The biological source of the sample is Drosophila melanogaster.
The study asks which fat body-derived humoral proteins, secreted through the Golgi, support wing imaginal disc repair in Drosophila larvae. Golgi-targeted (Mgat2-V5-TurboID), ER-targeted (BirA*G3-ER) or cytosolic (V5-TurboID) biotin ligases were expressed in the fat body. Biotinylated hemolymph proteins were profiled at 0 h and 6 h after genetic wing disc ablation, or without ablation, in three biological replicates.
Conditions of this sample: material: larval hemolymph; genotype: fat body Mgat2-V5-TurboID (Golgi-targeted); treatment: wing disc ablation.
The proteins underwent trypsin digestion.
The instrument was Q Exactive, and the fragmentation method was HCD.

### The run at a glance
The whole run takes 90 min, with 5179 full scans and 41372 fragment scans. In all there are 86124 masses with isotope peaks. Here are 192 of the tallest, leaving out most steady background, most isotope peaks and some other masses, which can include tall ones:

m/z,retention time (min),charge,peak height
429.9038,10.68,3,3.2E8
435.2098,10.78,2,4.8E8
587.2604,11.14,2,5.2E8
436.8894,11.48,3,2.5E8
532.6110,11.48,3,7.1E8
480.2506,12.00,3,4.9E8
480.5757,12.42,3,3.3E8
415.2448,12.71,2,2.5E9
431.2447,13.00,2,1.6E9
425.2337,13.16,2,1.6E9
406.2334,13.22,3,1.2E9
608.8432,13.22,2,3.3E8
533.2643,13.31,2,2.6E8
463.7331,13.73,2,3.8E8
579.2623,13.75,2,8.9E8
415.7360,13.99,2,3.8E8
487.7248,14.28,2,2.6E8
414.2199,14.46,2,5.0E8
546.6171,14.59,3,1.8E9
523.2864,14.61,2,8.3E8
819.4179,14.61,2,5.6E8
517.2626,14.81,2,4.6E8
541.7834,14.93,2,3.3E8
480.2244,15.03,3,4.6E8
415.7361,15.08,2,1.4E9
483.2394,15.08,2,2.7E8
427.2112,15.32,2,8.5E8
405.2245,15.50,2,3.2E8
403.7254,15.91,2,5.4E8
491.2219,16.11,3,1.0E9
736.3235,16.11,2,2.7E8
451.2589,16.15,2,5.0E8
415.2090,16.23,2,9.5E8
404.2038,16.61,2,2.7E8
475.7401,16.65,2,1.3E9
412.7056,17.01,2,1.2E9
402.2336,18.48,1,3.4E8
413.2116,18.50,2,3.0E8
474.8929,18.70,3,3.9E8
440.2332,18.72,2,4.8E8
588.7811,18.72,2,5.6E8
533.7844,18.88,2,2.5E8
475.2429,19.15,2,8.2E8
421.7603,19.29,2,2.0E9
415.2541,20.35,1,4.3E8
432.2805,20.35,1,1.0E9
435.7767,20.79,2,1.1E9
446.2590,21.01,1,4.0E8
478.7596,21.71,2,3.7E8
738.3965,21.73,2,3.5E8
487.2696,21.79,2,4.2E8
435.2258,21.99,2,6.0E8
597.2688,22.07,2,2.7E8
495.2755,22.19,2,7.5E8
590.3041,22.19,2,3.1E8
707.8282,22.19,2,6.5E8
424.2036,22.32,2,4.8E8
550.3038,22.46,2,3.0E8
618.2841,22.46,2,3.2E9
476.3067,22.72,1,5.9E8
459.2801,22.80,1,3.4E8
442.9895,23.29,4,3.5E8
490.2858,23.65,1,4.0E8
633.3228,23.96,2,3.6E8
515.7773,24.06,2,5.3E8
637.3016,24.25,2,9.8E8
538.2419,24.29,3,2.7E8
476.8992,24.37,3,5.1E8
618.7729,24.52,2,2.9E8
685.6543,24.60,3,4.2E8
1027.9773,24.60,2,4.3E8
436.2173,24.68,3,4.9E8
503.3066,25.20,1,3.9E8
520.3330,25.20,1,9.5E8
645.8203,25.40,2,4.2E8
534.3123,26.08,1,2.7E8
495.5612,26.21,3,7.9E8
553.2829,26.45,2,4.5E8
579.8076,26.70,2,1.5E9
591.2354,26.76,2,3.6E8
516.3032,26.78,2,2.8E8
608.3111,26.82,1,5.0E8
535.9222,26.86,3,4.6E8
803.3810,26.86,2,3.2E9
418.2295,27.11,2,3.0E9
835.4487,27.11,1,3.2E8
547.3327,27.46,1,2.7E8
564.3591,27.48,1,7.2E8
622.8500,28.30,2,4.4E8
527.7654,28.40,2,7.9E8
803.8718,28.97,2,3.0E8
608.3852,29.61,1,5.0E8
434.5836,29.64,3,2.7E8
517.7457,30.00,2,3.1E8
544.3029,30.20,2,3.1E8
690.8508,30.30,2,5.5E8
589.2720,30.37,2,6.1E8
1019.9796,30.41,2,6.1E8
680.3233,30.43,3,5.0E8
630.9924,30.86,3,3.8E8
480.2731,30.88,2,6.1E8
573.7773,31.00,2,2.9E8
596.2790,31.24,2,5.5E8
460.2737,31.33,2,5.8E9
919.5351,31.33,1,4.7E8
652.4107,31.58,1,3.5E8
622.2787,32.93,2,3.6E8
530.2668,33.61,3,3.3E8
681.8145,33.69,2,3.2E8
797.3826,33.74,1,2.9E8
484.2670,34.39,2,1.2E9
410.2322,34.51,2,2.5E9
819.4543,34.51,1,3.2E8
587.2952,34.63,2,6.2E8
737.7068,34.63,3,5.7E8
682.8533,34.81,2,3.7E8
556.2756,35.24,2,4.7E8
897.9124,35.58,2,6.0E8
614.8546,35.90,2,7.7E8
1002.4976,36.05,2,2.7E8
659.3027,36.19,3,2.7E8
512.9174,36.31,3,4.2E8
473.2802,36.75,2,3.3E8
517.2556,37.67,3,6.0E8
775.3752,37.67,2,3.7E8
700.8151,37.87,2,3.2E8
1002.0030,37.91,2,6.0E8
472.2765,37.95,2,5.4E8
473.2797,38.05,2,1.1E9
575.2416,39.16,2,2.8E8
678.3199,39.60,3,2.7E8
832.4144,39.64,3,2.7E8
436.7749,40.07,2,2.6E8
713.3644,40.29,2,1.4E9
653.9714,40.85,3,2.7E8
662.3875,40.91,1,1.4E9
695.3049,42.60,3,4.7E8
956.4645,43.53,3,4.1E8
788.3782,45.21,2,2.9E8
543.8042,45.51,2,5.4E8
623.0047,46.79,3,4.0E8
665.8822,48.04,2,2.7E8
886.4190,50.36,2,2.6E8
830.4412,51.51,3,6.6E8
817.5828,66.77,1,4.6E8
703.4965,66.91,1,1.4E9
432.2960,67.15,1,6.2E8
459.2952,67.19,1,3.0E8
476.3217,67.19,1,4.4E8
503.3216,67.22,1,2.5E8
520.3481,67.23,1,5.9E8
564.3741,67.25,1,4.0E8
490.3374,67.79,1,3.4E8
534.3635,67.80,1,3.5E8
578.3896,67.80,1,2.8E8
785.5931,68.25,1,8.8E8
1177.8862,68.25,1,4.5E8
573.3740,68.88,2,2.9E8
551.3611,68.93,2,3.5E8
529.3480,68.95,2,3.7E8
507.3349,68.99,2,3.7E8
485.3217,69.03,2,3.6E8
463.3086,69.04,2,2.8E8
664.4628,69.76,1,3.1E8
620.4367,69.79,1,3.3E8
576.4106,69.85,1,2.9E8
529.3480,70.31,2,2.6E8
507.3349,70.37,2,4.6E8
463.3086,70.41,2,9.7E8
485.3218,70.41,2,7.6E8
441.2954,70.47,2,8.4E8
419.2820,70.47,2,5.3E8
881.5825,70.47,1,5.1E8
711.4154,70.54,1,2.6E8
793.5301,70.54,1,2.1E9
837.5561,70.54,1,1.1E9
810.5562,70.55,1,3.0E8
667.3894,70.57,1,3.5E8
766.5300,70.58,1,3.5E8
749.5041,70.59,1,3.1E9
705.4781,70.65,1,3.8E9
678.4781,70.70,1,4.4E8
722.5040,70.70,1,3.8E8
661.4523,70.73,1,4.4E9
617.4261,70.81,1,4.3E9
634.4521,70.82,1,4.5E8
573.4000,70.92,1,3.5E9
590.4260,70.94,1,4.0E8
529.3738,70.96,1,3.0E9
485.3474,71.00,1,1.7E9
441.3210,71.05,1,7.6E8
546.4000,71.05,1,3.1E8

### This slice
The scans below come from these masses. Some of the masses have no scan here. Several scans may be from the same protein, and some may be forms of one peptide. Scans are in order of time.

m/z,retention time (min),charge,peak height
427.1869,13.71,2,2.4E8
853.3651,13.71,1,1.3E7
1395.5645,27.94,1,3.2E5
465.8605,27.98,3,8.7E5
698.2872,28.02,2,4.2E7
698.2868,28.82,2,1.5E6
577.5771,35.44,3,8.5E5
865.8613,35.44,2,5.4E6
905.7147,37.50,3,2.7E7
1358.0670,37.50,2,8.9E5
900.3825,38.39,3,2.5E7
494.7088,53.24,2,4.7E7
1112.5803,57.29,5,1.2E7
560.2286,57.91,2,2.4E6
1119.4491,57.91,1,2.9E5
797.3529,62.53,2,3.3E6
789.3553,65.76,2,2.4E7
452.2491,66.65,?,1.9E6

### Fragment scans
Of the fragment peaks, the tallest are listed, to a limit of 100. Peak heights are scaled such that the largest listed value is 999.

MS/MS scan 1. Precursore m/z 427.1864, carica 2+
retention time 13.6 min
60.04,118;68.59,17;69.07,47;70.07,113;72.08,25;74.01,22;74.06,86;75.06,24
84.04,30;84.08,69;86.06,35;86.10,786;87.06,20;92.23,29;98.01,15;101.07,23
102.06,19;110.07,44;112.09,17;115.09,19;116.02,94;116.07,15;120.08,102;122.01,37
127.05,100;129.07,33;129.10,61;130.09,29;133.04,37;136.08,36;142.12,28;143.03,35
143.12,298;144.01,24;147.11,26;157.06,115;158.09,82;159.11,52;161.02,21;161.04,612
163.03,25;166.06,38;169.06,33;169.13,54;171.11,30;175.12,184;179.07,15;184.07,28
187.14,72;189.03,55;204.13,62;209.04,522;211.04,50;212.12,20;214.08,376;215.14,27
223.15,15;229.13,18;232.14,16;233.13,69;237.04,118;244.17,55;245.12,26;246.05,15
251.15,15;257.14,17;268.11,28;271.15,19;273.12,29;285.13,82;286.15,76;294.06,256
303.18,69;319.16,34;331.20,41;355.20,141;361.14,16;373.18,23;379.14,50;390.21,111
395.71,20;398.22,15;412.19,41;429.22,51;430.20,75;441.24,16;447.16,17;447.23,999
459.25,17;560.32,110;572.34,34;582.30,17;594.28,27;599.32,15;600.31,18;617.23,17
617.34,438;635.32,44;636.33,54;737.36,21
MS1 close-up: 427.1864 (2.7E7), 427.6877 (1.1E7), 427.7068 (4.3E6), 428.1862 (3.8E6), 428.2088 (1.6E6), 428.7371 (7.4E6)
Best candidate: SC[+45.9877]GIGSGAR [0.90]
From: Larval serum protein 1 alpha chain (Lsp1alpha, P11995) (or a close relative)
Ion assignments:
m/z 175.12: y1
m/z 303.18: y3
m/z 390.21: y4
m/z 447.23: y5
m/z 560.32: y6
m/z 617.34: y7
m/z 237.04: b2
m/z 294.06: b3
m/z 158.09: y1-17
m/z 229.13: y2-17
m/z 286.15: y3-17
m/z 373.18: y4-17
m/z 429.22: y5-18
m/z 430.20: y5-17
m/z 599.32: y7-18
m/z 600.31: y7-17
m/z 60.04: a1
m/z 209.04: a2
m/z 101.07: internal-GA-28
m/z 129.07: internal-GA
m/z 143.12: internal-GI-28
m/z 171.11: internal-GI
m/z 273.12: internal-GSGA
m/z 86.10: imm(L/I)
m/z 112.09: imm(R-17)

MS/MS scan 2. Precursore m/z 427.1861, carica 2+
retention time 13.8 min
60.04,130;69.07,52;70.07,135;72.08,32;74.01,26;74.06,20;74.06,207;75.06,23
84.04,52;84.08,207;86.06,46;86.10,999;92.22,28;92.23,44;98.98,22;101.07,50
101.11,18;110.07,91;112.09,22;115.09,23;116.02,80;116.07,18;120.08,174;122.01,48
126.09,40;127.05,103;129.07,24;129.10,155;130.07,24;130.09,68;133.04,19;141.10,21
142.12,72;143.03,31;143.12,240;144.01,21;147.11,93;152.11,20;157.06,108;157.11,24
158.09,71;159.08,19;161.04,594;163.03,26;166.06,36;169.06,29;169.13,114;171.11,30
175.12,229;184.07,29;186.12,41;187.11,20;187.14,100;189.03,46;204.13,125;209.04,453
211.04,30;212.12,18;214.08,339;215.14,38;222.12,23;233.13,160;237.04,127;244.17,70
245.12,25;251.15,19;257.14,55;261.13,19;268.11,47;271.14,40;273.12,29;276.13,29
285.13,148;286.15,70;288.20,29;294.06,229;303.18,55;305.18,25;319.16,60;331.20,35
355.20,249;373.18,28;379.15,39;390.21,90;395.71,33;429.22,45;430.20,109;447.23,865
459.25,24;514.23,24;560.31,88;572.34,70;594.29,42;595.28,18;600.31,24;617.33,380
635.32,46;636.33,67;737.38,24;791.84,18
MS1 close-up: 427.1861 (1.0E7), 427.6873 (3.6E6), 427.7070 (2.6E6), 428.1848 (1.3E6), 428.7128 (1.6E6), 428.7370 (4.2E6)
Same precursor as scan 1 and at about the same time. Recurring here: that scan's b2, b3, y1, y3, y4, y5, y6 and y7.
Best candidate: SC[+45.9877]GIGSGAR [0.90]
From: Larval serum protein 1 alpha chain (Lsp1alpha, P11995) (or a close relative)
Ion assignments:
m/z 175.12: y1
m/z 303.18: y3
m/z 390.21: y4
m/z 447.23: y5
m/z 560.31: y6
m/z 617.33: y7
m/z 237.04: b2
m/z 294.06: b3
m/z 157.11: y1-18
m/z 158.09: y1-17
m/z 286.15: y3-17
m/z 373.18: y4-17
m/z 429.22: y5-18
m/z 430.20: y5-17
m/z 600.31: y7-17
m/z 60.04: a1
m/z 209.04: a2
m/z 101.07: internal-GA-28
m/z 129.07: internal-GA
m/z 143.12: internal-GI-28
m/z 171.11: internal-GI
m/z 273.12: internal-GSGA
m/z 86.10: imm(L/I)
m/z 112.09: imm(R-17)

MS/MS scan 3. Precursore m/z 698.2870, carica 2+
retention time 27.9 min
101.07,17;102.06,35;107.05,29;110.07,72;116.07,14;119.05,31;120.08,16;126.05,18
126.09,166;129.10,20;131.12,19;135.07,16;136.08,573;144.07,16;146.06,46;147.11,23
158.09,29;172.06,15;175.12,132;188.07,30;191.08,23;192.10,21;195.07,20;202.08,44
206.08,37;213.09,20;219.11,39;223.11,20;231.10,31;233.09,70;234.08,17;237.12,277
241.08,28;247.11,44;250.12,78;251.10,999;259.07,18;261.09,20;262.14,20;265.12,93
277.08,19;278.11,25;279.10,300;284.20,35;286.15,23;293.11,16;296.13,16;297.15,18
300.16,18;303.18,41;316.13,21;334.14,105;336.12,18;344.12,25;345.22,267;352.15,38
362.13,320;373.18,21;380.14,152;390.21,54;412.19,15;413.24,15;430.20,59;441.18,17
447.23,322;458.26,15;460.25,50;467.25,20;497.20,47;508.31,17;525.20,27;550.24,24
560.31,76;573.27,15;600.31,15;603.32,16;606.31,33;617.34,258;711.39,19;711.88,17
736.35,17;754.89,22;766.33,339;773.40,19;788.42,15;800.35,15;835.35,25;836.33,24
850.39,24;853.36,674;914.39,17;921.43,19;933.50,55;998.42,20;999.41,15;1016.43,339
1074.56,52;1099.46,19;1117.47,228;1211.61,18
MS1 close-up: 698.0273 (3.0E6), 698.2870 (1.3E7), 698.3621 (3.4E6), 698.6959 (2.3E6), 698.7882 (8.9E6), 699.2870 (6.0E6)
Against scan 1, the neutral mass is about 542.20 Da heavier. The peaks in common include scan 1's y1, y3, y4, y5, y6 and y7.
Best candidate: DYTYSC[+45.9877]GIGSGAR [0.90]
From: Larval serum protein 1 alpha chain (Lsp1alpha, P11995) (or a close relative)
Ion assignments:
m/z 175.12: y1
m/z 303.18: y3
m/z 390.21: y4
m/z 447.23: y5
m/z 560.31: y6
m/z 617.34: y7
m/z 766.33: y8
m/z 853.36: y9
m/z 1016.43: y10
m/z 1117.47: y11
m/z 279.10: b2
m/z 380.14: b3
m/z 158.09: y1-17
m/z 286.15: y3-17
m/z 373.18: y4-17
m/z 430.20: y5-17
m/z 600.31: y7-17
m/z 835.35: y9-18
m/z 836.33: y9-17
m/z 998.42: y10-18
m/z 999.41: y10-17
m/z 1099.46: y11-18
m/z 550.24: y11-18^2+
m/z 261.09: b2-18
m/z 362.13: b3-18
m/z 525.20: b4-18
m/z 251.10: a2
m/z 352.15: a3
m/z 237.12: internal-YT-28
m/z 247.11: internal-YT-18
m/z 265.12: internal-YT
m/z 136.08: imm(Y)

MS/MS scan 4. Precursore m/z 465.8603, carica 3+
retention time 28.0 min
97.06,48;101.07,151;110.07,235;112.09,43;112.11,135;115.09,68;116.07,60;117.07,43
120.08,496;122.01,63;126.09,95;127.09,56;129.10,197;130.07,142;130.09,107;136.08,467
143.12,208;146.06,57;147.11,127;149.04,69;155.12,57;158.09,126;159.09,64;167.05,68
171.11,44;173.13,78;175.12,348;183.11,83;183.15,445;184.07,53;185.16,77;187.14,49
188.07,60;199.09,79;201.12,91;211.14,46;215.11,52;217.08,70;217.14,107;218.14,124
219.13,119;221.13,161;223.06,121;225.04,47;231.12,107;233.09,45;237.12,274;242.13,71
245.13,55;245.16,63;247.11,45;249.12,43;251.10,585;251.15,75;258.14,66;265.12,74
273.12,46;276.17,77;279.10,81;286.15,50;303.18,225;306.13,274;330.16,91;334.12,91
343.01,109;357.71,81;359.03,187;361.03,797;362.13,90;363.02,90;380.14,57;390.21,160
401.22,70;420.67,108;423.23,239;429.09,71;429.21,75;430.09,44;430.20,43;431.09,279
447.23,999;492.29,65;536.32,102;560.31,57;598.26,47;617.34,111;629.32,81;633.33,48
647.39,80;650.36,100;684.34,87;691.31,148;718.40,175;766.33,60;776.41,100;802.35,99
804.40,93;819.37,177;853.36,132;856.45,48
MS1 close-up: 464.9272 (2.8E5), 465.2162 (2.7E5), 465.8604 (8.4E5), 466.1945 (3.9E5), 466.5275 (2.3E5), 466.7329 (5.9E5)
Same neutral mass as scan 3, in a different charge state and at about the same time. Recurring here: that scan's y1, y3, y4, y5, y6, y7, y8 and y9.
Best candidate: DYTYSC[+45.9877]GIGSGAR [0.90]
From: Larval serum protein 1 alpha chain (Lsp1alpha, P11995) (or a close relative)
Ion assignments:
m/z 175.12: y1
m/z 303.18: y3
m/z 390.21: y4
m/z 447.23: y5
m/z 560.31: y6
m/z 617.34: y7
m/z 766.33: y8
m/z 853.36: y9
m/z 279.10: b2
m/z 380.14: b3
m/z 158.09: y1-17
m/z 286.15: y3-17
m/z 430.20: y5-17
m/z 215.11: y5-18^2+
m/z 362.13: b3-18
m/z 251.10: a2
m/z 258.14: internal-IGS
m/z 273.12: internal-GSGA
m/z 112.09: imm(R-17)
m/z 136.08: imm(Y)

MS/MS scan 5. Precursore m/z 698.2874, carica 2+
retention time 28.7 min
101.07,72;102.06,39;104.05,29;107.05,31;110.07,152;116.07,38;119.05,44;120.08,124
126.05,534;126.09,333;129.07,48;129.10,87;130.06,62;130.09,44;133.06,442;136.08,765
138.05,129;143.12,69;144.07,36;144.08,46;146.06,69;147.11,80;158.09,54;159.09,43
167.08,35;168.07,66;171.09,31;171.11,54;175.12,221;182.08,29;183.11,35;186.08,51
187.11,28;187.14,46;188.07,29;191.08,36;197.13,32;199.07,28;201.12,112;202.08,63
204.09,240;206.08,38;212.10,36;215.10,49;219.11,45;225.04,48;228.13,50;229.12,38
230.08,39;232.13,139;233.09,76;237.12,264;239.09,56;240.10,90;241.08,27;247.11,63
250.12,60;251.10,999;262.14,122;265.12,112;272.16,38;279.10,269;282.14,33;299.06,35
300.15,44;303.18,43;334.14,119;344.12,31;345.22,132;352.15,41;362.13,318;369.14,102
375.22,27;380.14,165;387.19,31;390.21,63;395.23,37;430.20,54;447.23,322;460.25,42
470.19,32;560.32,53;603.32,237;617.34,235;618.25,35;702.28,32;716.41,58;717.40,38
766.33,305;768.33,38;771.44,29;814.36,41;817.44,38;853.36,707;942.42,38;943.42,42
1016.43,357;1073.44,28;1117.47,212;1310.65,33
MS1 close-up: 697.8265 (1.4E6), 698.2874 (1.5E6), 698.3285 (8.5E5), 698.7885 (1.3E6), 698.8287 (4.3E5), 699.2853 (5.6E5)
Same precursor as scan 3. The peaks in common include scan 3's y4, y5, y6, y7, y8, y9, y10 and y11.
Best candidate: DYTYSC[+45.9877]GIGSGAR [0.90]
From: Larval serum protein 1 alpha chain (Lsp1alpha, P11995) (or a close relative)
Ion assignments:
m/z 175.12: y1
m/z 303.18: y3
m/z 390.21: y4
m/z 447.23: y5
m/z 560.32: y6
m/z 617.34: y7
m/z 766.33: y8
m/z 853.36: y9
m/z 1016.43: y10
m/z 1117.47: y11
m/z 279.10: b2
m/z 380.14: b3
m/z 158.09: y1-17
m/z 430.20: y5-17
m/z 362.13: b3-18
m/z 251.10: a2
m/z 352.15: a3
m/z 101.07: internal-GA-28
m/z 129.07: internal-GA
m/z 143.12: internal-GI-28
m/z 171.11: internal-GI
m/z 228.13: internal-GIG
m/z 237.12: internal-YT-28
m/z 247.11: internal-YT-18
m/z 265.12: internal-YT
m/z 136.08: imm(Y)

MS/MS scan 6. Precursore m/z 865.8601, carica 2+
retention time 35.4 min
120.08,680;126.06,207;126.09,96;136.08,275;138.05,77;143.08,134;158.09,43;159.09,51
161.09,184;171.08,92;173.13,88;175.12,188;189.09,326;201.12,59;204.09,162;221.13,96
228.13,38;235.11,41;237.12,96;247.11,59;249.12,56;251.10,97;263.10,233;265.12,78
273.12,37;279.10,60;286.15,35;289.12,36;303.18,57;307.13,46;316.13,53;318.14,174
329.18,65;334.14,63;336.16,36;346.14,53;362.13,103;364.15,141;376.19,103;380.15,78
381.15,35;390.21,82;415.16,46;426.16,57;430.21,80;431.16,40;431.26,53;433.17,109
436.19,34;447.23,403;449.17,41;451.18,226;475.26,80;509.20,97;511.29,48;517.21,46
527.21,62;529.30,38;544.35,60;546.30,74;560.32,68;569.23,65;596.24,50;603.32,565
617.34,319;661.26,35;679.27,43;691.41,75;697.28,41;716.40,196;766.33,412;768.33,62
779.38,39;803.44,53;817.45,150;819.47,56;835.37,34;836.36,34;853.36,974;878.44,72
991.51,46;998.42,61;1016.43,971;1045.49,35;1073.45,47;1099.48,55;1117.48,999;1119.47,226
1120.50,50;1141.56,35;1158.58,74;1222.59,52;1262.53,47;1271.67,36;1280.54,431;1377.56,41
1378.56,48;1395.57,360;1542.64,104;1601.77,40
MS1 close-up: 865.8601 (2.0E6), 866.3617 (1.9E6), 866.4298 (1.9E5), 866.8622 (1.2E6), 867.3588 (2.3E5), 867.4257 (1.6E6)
Relative to scan 5, the neutral mass is about 335.15 Da heavier. The peaks in common include that scan's y4, y5, y6, y7, y8, y9, y10 and y11.
Best candidate: STFDYTYSC[+45.9877]GIGSGAR [0.90]
From: Larval serum protein 1 alpha chain (Lsp1alpha, P11995) (or a close relative)
Ion assignments:
m/z 175.12: y1
m/z 303.18: y3
m/z 390.21: y4
m/z 447.23: y5
m/z 560.32: y6
m/z 617.34: y7
m/z 766.33: y8
m/z 853.36: y9
m/z 1016.43: y10
m/z 1117.48: y11
m/z 1280.54: y12
m/z 1395.57: y13
m/z 1542.64: y14
m/z 189.09: b2
m/z 336.16: b3
m/z 451.18: b4
m/z 158.09: y1-17
m/z 286.15: y3-17
m/z 430.21: y5-17
m/z 998.42: y10-18
m/z 1099.48: y11-18
m/z 1262.53: y12-18
m/z 1377.56: y13-18
m/z 171.08: b2-18
m/z 318.14: b3-18
m/z 433.17: b4-18
m/z 596.24: b5-18
m/z 697.28: b6-18
m/z 161.09: a2
m/z 221.13: internal-TF-28
m/z 228.13: internal-GIG
m/z 235.11: internal-FD-28
m/z 237.12: internal-YT-28
m/z 247.11: internal-YT-18
m/z 249.12: internal-TF
m/z 251.10: internal-YS
m/z 263.10: internal-FD
m/z 265.12: internal-YT
m/z 279.10: internal-DY
m/z 346.14: internal-TFD-18
m/z 362.13: internal-DYT-18
m/z 364.15: internal-TFD
m/z 380.15: internal-DYT
m/z 426.16: internal-FDY
m/z 527.21: internal-TFDY
m/z 120.08: imm(F)
m/z 136.08: imm(Y)
m/z 1378.56: y13-18 isotope

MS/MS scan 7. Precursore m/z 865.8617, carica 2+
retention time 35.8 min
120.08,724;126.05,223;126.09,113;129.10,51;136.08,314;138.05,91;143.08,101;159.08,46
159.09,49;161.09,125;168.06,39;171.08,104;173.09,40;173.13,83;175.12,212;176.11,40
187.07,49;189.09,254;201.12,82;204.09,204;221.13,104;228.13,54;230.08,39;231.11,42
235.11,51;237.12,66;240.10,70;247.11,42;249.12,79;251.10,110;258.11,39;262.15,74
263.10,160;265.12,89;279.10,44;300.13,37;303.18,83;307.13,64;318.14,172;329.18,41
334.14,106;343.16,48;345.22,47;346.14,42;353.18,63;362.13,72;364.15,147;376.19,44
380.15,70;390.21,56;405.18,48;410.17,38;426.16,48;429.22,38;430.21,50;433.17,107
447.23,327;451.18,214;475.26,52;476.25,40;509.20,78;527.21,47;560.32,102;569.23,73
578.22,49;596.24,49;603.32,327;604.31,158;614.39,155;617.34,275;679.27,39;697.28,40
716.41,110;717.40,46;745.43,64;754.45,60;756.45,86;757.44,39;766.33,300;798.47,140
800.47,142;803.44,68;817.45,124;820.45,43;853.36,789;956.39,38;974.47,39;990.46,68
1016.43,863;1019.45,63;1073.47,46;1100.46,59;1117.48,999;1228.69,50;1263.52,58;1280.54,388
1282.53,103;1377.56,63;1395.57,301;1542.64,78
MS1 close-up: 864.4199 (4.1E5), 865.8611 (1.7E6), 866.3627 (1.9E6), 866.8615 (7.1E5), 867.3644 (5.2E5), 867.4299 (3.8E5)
Same precursor as scan 6 and at about the same time. The peaks in common include scan 6's y7, y8, y9, y10, y11, y12, y13 and y14.
Best candidate: STFDYTYSC[+45.9877]GIGSGAR [0.90]
From: Larval serum protein 1 alpha chain (Lsp1alpha, P11995) (or a close relative)
Ion assignments:
m/z 175.12: y1
m/z 303.18: y3
m/z 390.21: y4
m/z 447.23: y5
m/z 560.32: y6
m/z 617.34: y7
m/z 766.33: y8
m/z 853.36: y9
m/z 1016.43: y10
m/z 1117.48: y11
m/z 1280.54: y12
m/z 1395.57: y13
m/z 1542.64: y14
m/z 189.09: b2
m/z 451.18: b4
m/z 429.22: y5-18
m/z 430.21: y5-17
m/z 1263.52: y12-17
m/z 1377.56: y13-18
m/z 171.08: b2-18
m/z 318.14: b3-18
m/z 433.17: b4-18
m/z 596.24: b5-18
m/z 697.28: b6-18
m/z 161.09: a2
m/z 221.13: internal-TF-28
m/z 228.13: internal-GIG
m/z 231.11: internal-TF-18
m/z 235.11: internal-FD-28
m/z 237.12: internal-YT-28
m/z 247.11: internal-YT-18
m/z 249.12: internal-TF
m/z 251.10: internal-YS
m/z 263.10: internal-FD
m/z 265.12: internal-YT
m/z 279.10: internal-DY
m/z 346.14: internal-TFD-18
m/z 364.15: internal-TFD
m/z 426.16: internal-FDY
m/z 527.21: internal-TFDY
m/z 120.08: imm(F)
m/z 136.08: imm(Y)

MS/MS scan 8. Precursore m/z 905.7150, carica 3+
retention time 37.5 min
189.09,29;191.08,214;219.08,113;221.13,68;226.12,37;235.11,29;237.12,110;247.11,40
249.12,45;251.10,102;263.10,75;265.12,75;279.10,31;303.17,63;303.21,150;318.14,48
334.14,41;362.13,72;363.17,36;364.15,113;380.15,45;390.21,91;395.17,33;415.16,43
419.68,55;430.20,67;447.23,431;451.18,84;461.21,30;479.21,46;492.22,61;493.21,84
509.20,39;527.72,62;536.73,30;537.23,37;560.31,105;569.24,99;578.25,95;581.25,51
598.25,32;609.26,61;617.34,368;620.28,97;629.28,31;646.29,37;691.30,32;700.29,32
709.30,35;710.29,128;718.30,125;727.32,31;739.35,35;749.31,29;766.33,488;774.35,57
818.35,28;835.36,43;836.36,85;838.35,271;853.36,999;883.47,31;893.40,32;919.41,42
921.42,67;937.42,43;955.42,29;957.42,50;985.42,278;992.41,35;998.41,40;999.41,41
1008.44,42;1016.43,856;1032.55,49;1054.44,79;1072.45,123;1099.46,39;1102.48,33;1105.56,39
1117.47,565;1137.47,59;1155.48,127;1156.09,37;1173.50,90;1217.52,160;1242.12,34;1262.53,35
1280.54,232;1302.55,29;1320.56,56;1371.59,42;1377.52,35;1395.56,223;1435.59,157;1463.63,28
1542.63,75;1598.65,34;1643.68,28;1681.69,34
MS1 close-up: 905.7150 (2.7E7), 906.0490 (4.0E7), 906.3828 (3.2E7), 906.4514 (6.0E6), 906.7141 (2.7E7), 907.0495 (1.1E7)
Compared with scan 7, the neutral mass is about 984.41 Da heavier. Shared peaks include that scan's y7, y8, y9, y10, y11, y12, y13 and y14. Moved by the same mass: scan 7's b2 to 1173.50 (b10 here), b4 to 1435.59 (b12 here).
Best candidate: M[+15.9949]APQHEQFSTFDYTYSC[+45.9877]GIGSGAR [0.90]
From: Larval serum protein 1 alpha chain (Lsp1alpha, P11995)
Ion assignments:
m/z 303.17: y3
m/z 390.21: y4
m/z 447.23: y5
m/z 560.31: y6
m/z 617.34: y7
m/z 766.33: y8
m/z 853.36: y9
m/z 1016.43: y10
m/z 1117.47: y11
m/z 1280.54: y12
m/z 1395.56: y13
m/z 1542.63: y14
m/z 1643.68: y15
m/z 219.08: b2
m/z 581.25: b5
m/z 710.29: b6
m/z 838.35: b7
m/z 419.68: b7^2+
m/z 985.42: b8
m/z 493.21: b8^2+
m/z 1072.45: b9
m/z 536.73: b9^2+
m/z 1173.50: b10
m/z 1320.56: b11
m/z 1435.59: b12
m/z 718.30: b12^2+
m/z 1598.65: b13
m/z 430.20: y5-17
m/z 749.31: y8-17
m/z 835.36: y9-18
m/z 998.41: y10-18
m/z 1099.46: y11-18
m/z 1262.53: y12-18
m/z 646.29: b6-64
m/z 774.35: b7-64
m/z 921.42: b8-64
m/z 1008.44: b9-64
m/z 1054.44: b9-18
m/z 527.72: b9-18^2+
m/z 1155.48: b10-18
m/z 578.25: b10-18^2+
m/z 1302.55: b11-18
m/z 1371.59: b12-64
m/z 709.30: b12-18^2+
m/z 1681.69: b14-18
m/z 191.08: a2
m/z 957.42: a8
m/z 189.09: internal-ST
m/z 226.12: internal-PQ
m/z 235.11: internal-FS
m/z 237.12: internal-YT-28
m/z 247.11: internal-YT-18
m/z 251.10: internal-YS
m/z 263.10: internal-FD
m/z 265.12: internal-YT
m/z 279.10: internal-DY
m/z 362.13: internal-DYT-18
m/z 363.17: internal-PQH
m/z 364.15: internal-TFD
m/z 380.15: internal-DYT
m/z 395.17: internal-QHE
m/z 451.18: internal-STFD
m/z 492.22: internal-PQHE
m/z 620.28: internal-PQHEQ
m/z 999.41: y10-18 isotope

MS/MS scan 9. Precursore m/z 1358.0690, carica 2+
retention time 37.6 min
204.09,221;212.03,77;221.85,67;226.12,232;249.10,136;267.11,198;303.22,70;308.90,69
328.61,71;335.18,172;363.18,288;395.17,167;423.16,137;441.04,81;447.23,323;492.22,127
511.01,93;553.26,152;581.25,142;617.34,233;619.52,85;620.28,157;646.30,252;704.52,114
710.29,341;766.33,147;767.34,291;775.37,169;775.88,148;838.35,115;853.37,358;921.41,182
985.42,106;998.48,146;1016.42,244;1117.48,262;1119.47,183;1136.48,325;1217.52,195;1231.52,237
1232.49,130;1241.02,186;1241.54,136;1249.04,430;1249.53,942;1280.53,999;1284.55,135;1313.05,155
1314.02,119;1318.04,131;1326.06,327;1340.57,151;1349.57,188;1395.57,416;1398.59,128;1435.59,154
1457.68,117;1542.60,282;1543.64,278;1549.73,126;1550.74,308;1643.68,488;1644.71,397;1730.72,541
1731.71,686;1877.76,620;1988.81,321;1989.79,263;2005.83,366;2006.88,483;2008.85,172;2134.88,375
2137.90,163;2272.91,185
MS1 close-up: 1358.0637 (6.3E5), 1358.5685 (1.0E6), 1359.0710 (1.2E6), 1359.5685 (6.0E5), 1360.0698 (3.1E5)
The same neutral mass as scan 8, at another charge and at about the same time. The peaks in common include that scan's y7, y8, y9, y10, y11, y12, y13 and y15.
Best candidate: M[+15.9949]APQHEQFSTFDYTYSC[+45.9877]GIGSGAR [0.90]
From: Larval serum protein 1 alpha chain (Lsp1alpha, P11995)
Ion assignments:
m/z 447.23: y5
m/z 617.34: y7
m/z 766.33: y8
m/z 853.37: y9
m/z 1016.42: y10
m/z 1117.48: y11
m/z 1280.53: y12
m/z 1395.57: y13
m/z 1643.68: y15
m/z 1730.72: y16
m/z 1877.76: y17
m/z 2005.83: y18
m/z 2134.88: y19
m/z 1136.48: y20^2+
m/z 1249.04: y22^2+
m/z 1284.55: y23^2+
m/z 581.25: b5
m/z 710.29: b6
m/z 838.35: b7
m/z 985.42: b8
m/z 1435.59: b12
m/z 1988.81: y18-17
m/z 646.30: b6-64
m/z 553.26: a5
m/z 1349.57: prec-17^2+
m/z 226.12: internal-PQ
m/z 249.10: internal-HE-18
m/z 267.11: internal-HE
m/z 363.18: internal-PQH
m/z 395.17: internal-QHE
m/z 492.22: internal-PQHE
m/z 620.28: internal-PQHEQ
m/z 767.34: internal-PQHEQF
m/z 1249.53: y22^2+ isotope
m/z 1731.71: y16 isotope

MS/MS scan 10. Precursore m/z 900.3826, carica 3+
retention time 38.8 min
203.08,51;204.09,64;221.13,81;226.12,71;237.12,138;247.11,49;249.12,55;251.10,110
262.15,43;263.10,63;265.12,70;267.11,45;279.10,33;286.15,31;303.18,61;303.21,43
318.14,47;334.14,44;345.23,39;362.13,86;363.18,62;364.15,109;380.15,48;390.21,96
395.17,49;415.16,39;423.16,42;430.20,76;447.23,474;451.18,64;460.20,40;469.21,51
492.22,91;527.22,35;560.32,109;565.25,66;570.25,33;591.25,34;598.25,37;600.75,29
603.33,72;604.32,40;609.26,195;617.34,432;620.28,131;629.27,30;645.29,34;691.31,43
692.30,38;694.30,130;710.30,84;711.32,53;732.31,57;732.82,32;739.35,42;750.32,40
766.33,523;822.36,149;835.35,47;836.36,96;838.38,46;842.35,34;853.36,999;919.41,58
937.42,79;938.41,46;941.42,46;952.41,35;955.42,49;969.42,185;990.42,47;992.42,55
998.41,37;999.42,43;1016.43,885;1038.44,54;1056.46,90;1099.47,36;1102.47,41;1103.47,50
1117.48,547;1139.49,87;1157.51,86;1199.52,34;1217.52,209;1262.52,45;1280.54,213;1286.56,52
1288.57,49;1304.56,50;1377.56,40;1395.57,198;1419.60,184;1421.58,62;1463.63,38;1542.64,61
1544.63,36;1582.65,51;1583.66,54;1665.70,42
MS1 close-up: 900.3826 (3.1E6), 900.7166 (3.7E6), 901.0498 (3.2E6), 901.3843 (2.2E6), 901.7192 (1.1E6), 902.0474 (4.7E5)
Relative to scan 8, the neutral mass is about 16.00 Da lighter. Shared peaks include scan 8's y7, y8, y9, y10, y11, y12, y13 and y14. Shifted by that mass: that scan's b2 to 203.08, b5 to 565.25, b6 to 694.30, b7 to 822.36, b8 to 969.42.
Best candidate: MAPQHEQFSTFDYTYSC[+45.9877]GIGSGAR [0.90]
From: Larval serum protein 1 alpha chain (Lsp1alpha, P11995)
Ion assignments:
m/z 303.18: y3
m/z 390.21: y4
m/z 447.23: y5
m/z 560.32: y6
m/z 617.34: y7
m/z 766.33: y8
m/z 853.36: y9
m/z 1016.43: y10
m/z 1117.48: y11
m/z 1280.54: y12
m/z 1395.57: y13
m/z 1542.64: y14
m/z 203.08: b2
m/z 565.25: b5
m/z 694.30: b6
m/z 822.36: b7
m/z 969.42: b8
m/z 1056.46: b9
m/z 1157.51: b10
m/z 1419.60: b12
m/z 710.30: b12^2+
m/z 1582.65: b13
m/z 842.35: b14^2+
m/z 286.15: y3-17
m/z 430.20: y5-17
m/z 835.35: y9-18
m/z 998.41: y10-18
m/z 1099.47: y11-18
m/z 1262.52: y12-18
m/z 1377.56: y13-18
m/z 1038.44: b9-18
m/z 1139.49: b10-18
m/z 570.25: b10-18^2+
m/z 1286.56: b11-18
m/z 1665.70: b14-18
m/z 941.42: a8
m/z 221.13: internal-TF-28
m/z 226.12: internal-PQ
m/z 237.12: internal-YT-28
m/z 247.11: internal-YT-18
m/z 249.12: internal-TF
m/z 251.10: internal-YS
m/z 263.10: internal-FD
m/z 265.12: internal-YT
m/z 267.11: internal-HE
m/z 279.10: internal-DY
m/z 362.13: internal-DYT-18
m/z 363.18: internal-PQH
m/z 364.15: internal-TFD
m/z 380.15: internal-DYT
m/z 395.17: internal-QHE
m/z 451.18: internal-STFD
m/z 492.22: internal-PQHE
m/z 527.22: internal-TFDY
m/z 620.28: internal-PQHEQ
m/z 999.42: y10-18 isotope
m/z 1583.66: b13 isotope

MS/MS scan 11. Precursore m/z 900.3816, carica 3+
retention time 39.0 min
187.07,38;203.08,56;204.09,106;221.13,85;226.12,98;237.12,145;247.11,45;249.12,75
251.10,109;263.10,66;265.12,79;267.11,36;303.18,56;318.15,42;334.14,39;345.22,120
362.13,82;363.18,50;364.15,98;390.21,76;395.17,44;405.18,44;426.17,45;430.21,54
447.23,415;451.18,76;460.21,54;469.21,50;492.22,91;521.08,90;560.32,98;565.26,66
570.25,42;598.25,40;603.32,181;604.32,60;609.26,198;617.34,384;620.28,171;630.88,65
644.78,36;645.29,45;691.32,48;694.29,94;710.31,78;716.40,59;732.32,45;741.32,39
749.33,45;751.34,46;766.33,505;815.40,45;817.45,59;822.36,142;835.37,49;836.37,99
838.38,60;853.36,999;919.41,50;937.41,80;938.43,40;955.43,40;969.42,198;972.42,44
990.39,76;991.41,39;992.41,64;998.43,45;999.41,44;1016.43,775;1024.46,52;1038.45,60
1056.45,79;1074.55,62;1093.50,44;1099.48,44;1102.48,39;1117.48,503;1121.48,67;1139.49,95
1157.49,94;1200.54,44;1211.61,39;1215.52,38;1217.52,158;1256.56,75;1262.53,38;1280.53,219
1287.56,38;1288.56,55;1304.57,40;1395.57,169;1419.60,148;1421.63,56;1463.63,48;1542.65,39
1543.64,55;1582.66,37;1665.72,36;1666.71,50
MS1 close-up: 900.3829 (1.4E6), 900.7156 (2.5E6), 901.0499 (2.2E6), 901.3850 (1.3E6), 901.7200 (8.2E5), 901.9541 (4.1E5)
The same precursor as scan 10 and at about the same time. The peaks in common include that scan's y6, y7, y8, y9, y10, y11, y12 and y13.
Best candidate: MAPQHEQFSTFDYTYSC[+45.9877]GIGSGAR [0.90]
From: Larval serum protein 1 alpha chain (Lsp1alpha, P11995)
Ion assignments:
m/z 303.18: y3
m/z 390.21: y4
m/z 447.23: y5
m/z 560.32: y6
m/z 617.34: y7
m/z 766.33: y8
m/z 853.36: y9
m/z 1016.43: y10
m/z 1117.48: y11
m/z 1280.53: y12
m/z 1395.57: y13
m/z 203.08: b2
m/z 565.26: b5
m/z 694.29: b6
m/z 822.36: b7
m/z 969.42: b8
m/z 1056.45: b9
m/z 1157.49: b10
m/z 1304.57: b11
m/z 1419.60: b12
m/z 710.31: b12^2+
m/z 1582.66: b13
m/z 430.21: y5-17
m/z 1262.53: y12-18
m/z 1038.45: b9-18
m/z 1139.49: b10-18
m/z 570.25: b10-18^2+
m/z 221.13: internal-TF-28
m/z 226.12: internal-PQ
m/z 237.12: internal-YT-28
m/z 247.11: internal-YT-18
m/z 249.12: internal-TF
m/z 251.10: internal-YS
m/z 263.10: internal-FD
m/z 265.12: internal-YT
m/z 267.11: internal-HE
m/z 363.18: internal-PQH
m/z 364.15: internal-TFD
m/z 395.17: internal-QHE
m/z 405.18: internal-EQF
m/z 426.17: internal-FDY
m/z 451.18: internal-STFD
m/z 492.22: internal-PQHE
m/z 620.28: internal-PQHEQ

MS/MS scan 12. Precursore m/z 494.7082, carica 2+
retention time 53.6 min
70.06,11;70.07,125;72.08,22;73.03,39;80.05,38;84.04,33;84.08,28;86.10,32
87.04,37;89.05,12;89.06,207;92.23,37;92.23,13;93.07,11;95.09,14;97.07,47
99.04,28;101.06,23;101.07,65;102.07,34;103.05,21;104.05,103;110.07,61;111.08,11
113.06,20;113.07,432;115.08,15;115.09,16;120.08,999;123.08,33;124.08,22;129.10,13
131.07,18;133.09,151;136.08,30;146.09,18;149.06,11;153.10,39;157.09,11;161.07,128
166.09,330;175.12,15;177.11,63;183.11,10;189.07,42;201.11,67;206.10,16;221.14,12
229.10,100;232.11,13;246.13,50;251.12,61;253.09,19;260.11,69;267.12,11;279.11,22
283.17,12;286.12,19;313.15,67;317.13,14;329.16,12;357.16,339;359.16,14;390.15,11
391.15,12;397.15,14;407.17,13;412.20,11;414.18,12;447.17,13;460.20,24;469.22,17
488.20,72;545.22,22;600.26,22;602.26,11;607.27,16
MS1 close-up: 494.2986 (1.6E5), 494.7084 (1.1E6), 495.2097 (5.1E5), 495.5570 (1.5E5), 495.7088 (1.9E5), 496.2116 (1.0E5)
Best candidate: GMPMQMFF [0.40]
From: Larval serum protein 1 alpha chain (Lsp1alpha, P11995) (or a close relative), if the peptide is right
Ion assignments:
m/z 166.09: y1
m/z 313.15: y2
m/z 189.07: b2
m/z 286.12: b3
m/z 545.22: b5
m/z 161.07: a2
m/z 357.16: internal-PMQ
m/z 391.15: internal-MQM
m/z 407.17: internal-QMF
m/z 488.20: internal-MPMQ
m/z 70.07: imm(P)
m/z 84.04: imm(Q-17)
m/z 101.07: imm(Q)
m/z 104.05: imm(M)
m/z 120.08: imm(F)

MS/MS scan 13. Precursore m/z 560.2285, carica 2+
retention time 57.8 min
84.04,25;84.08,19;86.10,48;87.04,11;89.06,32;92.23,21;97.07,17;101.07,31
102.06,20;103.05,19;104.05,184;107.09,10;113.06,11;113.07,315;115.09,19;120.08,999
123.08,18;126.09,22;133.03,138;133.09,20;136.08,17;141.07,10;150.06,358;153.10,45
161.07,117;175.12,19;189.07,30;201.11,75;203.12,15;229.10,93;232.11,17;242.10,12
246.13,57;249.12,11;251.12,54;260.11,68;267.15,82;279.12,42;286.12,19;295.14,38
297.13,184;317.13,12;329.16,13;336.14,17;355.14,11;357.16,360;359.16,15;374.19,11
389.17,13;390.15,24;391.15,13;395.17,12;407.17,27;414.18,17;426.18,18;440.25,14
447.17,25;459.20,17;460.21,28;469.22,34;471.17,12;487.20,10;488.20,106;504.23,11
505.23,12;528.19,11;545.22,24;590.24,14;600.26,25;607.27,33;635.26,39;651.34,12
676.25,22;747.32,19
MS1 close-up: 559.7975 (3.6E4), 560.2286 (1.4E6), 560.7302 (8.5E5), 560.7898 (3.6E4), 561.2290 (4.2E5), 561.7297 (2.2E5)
Best candidate: GMPMQMFFM [0.98]
From: Larval serum protein 1 alpha chain (Lsp1alpha, P11995) (or a close relative)
Ion assignments:
m/z 150.06: y1
m/z 297.13: y2
m/z 189.07: b2
m/z 286.12: b3
m/z 545.22: b5
m/z 279.12: y2-18
m/z 426.18: y3-18
m/z 528.19: b5-17
m/z 161.07: a2
m/z 201.11: internal-MP-28
m/z 229.10: internal-MP
m/z 232.11: internal-MQ-28
m/z 260.11: internal-MQ
m/z 267.15: internal-FF-28
m/z 295.14: internal-FF
m/z 357.16: internal-PMQ
m/z 391.15: internal-MQM
m/z 407.17: internal-QMF
m/z 488.20: internal-MPMQ
m/z 635.26: internal-PMQMF
m/z 84.04: imm(Q-17)
m/z 101.07: imm(Q)
m/z 104.05: imm(M)
m/z 120.08: imm(F)

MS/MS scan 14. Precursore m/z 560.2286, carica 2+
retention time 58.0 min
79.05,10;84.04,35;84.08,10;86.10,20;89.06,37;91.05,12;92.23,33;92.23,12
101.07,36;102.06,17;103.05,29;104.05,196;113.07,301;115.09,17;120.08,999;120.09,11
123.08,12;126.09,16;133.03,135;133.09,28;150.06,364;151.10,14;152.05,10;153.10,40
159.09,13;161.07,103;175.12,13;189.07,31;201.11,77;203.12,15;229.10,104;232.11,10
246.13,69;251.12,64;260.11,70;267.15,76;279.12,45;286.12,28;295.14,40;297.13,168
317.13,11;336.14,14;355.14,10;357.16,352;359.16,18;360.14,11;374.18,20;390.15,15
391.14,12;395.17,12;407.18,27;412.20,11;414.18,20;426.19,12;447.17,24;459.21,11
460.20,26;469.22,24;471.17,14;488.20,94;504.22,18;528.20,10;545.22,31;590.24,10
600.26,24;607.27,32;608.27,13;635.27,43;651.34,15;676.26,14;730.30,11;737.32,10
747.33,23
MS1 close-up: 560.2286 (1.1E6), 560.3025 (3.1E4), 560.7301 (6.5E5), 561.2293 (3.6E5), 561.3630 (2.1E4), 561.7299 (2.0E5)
Same precursor as scan 13 and at about the same time. The peaks in common include that scan's b2, b3, b5, y1 and y2.
Best candidate: GMPMQMFFM [0.98]
From: Larval serum protein 1 alpha chain (Lsp1alpha, P11995) (or a close relative)
Ion assignments:
m/z 150.06: y1
m/z 297.13: y2
m/z 189.07: b2
m/z 286.12: b3
m/z 545.22: b5
m/z 676.26: b6
m/z 279.12: y2-18
m/z 426.19: y3-18
m/z 528.20: b5-17
m/z 161.07: a2
m/z 201.11: internal-MP-28
m/z 229.10: internal-MP
m/z 232.11: internal-MQ-28
m/z 260.11: internal-MQ
m/z 267.15: internal-FF-28
m/z 295.14: internal-FF
m/z 357.16: internal-PMQ
m/z 360.14: internal-MPM
m/z 391.14: internal-MQM
m/z 407.18: internal-QMF
m/z 488.20: internal-MPMQ
m/z 635.27: internal-PMQMF
m/z 84.04: imm(Q-17)
m/z 101.07: imm(Q)
m/z 104.05: imm(M)
m/z 120.08: imm(F)

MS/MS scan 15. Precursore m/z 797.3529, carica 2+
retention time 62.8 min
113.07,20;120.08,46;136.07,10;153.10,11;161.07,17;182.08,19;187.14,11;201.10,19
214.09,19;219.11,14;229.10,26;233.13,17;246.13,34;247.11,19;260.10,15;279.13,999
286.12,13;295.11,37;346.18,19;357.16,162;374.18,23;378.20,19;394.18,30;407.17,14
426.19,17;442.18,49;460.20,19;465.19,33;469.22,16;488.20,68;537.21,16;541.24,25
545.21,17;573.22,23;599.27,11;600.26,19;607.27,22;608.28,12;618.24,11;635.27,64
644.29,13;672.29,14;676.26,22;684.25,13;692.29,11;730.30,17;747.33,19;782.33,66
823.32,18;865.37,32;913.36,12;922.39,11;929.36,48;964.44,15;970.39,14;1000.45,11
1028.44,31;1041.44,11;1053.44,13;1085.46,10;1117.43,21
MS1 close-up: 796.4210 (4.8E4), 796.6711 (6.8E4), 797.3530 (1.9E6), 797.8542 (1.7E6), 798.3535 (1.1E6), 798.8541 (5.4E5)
Compared with scan 14, this peptide measures about 474.25 Da heavier. Shared peaks include that scan's b3, b5 and b6.
Best candidate: GMPMQMFFM[+15.9949]VVPY [0.99]
From: Larval serum protein 1 alpha chain (Lsp1alpha, P11995) (or a close relative)
Ion assignments:
m/z 182.08: y1
m/z 279.13: y2
m/z 378.20: y3
m/z 286.12: b3
m/z 545.21: b5
m/z 676.26: b6
m/z 823.32: b7
m/z 970.39: b8
m/z 1117.43: b9
m/z 1053.44: b9-64
m/z 161.07: a2
m/z 201.10: internal-MP-28
m/z 219.11: internal-M[+15.9949]V-28
m/z 229.10: internal-MP
m/z 247.11: internal-M[+15.9949]V
m/z 260.10: internal-MQ
m/z 295.11: internal-FM[+15.9949]
m/z 346.18: internal-M[+15.9949]VV
m/z 357.16: internal-PMQ
m/z 394.18: internal-FM[+15.9949]V
m/z 407.17: internal-QMF
m/z 442.18: internal-FFM[+15.9949]
m/z 488.20: internal-MPMQ
m/z 541.24: internal-FFM[+15.9949]V
m/z 573.22: internal-MFFM[+15.9949]
m/z 635.27: internal-PMQMF
m/z 782.33: internal-PMQMFF
m/z 120.08: imm(F)
m/z 136.07: imm(Y)

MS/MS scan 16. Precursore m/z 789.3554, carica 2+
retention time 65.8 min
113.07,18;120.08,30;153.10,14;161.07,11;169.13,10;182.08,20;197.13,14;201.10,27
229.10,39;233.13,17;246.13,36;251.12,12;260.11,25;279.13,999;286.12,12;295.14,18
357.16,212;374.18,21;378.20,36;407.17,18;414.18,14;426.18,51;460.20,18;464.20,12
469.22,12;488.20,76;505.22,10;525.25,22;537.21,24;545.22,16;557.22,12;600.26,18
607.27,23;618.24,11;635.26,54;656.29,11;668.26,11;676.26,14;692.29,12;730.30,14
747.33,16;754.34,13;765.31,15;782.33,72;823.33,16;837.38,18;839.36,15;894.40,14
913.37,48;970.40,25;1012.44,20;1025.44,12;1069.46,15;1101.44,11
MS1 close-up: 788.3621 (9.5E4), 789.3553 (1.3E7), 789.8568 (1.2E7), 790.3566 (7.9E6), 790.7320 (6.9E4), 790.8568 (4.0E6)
Compared with scan 15, the neutral mass is about 15.99 Da lighter. Recurring here: that scan's b3, b5, b6, b7, b8, y1, y2 and y3. Shifted by that mass: scan 15's b9 to 1101.44.
Best candidate: GMPMQMFFMVVPY [0.99]
From: Larval serum protein 1 alpha chain (Lsp1alpha, P11995) (or a close relative)
Ion assignments:
m/z 182.08: y1
m/z 279.13: y2
m/z 378.20: y3
m/z 286.12: b3
m/z 545.22: b5
m/z 676.26: b6
m/z 823.33: b7
m/z 970.40: b8
m/z 1101.44: b9
m/z 161.07: a2
m/z 169.13: internal-VP-28
m/z 197.13: internal-VP
m/z 201.10: internal-MP-28
m/z 229.10: internal-MP
m/z 260.11: internal-MQ
m/z 295.14: internal-FF
m/z 357.16: internal-PMQ
m/z 407.17: internal-QMF
m/z 426.18: internal-MFF
m/z 488.20: internal-MPMQ
m/z 525.25: internal-FFMV
m/z 557.22: internal-MFFM
m/z 635.26: internal-PMQMF
m/z 782.33: internal-PMQMFF
m/z 120.08: imm(F)

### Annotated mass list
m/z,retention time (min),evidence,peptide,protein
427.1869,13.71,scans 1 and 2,SC[+45.9877]GIGSGAR,Lsp1alpha (or a close relative)
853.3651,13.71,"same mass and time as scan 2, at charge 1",SC[+45.9877]GIGSGAR,Lsp1alpha (or a close relative)
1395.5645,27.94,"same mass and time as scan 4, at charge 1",DYTYSC[+45.9877]GIGSGAR,Lsp1alpha (or a close relative)
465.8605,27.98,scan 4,DYTYSC[+45.9877]GIGSGAR,Lsp1alpha (or a close relative)
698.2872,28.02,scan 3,DYTYSC[+45.9877]GIGSGAR,Lsp1alpha (or a close relative)
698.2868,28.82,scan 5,DYTYSC[+45.9877]GIGSGAR,Lsp1alpha (or a close relative)
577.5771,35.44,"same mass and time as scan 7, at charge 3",STFDYTYSC[+45.9877]GIGSGAR,Lsp1alpha (or a close relative)
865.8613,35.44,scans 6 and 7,STFDYTYSC[+45.9877]GIGSGAR,Lsp1alpha (or a close relative)
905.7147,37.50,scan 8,M[+15.9949]APQHEQFSTFDYTYSC[+45.9877]GIGSGAR,Lsp1alpha
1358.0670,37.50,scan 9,M[+15.9949]APQHEQFSTFDYTYSC[+45.9877]GIGSGAR,Lsp1alpha
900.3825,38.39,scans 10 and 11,MAPQHEQFSTFDYTYSC[+45.9877]GIGSGAR,Lsp1alpha
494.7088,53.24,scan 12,GMPMQMFF (only a guess),"Lsp1alpha (or a close relative), if the peptide is right"
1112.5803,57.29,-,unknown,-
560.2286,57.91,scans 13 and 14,GMPMQMFFM,Lsp1alpha (or a close relative)
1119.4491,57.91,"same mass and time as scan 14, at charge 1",GMPMQMFFM,Lsp1alpha (or a close relative)
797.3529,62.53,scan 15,GMPMQMFFM[+15.9949]VVPY,Lsp1alpha (or a close relative)
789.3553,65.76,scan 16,GMPMQMFFMVVPY,Lsp1alpha (or a close relative)
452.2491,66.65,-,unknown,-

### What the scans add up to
- Scans 1, 2, 3, 4, 5, 6, 7, 8, 9, 10, 11, 13, 14, 15 and 16: 6 peptides of Larval serum protein 1 alpha chain (Lsp1alpha, P11995). These scans cover residues 712-748 of its 816 residues. 5 of the peptides could also come from a close relative. Scan 12 may belong here too.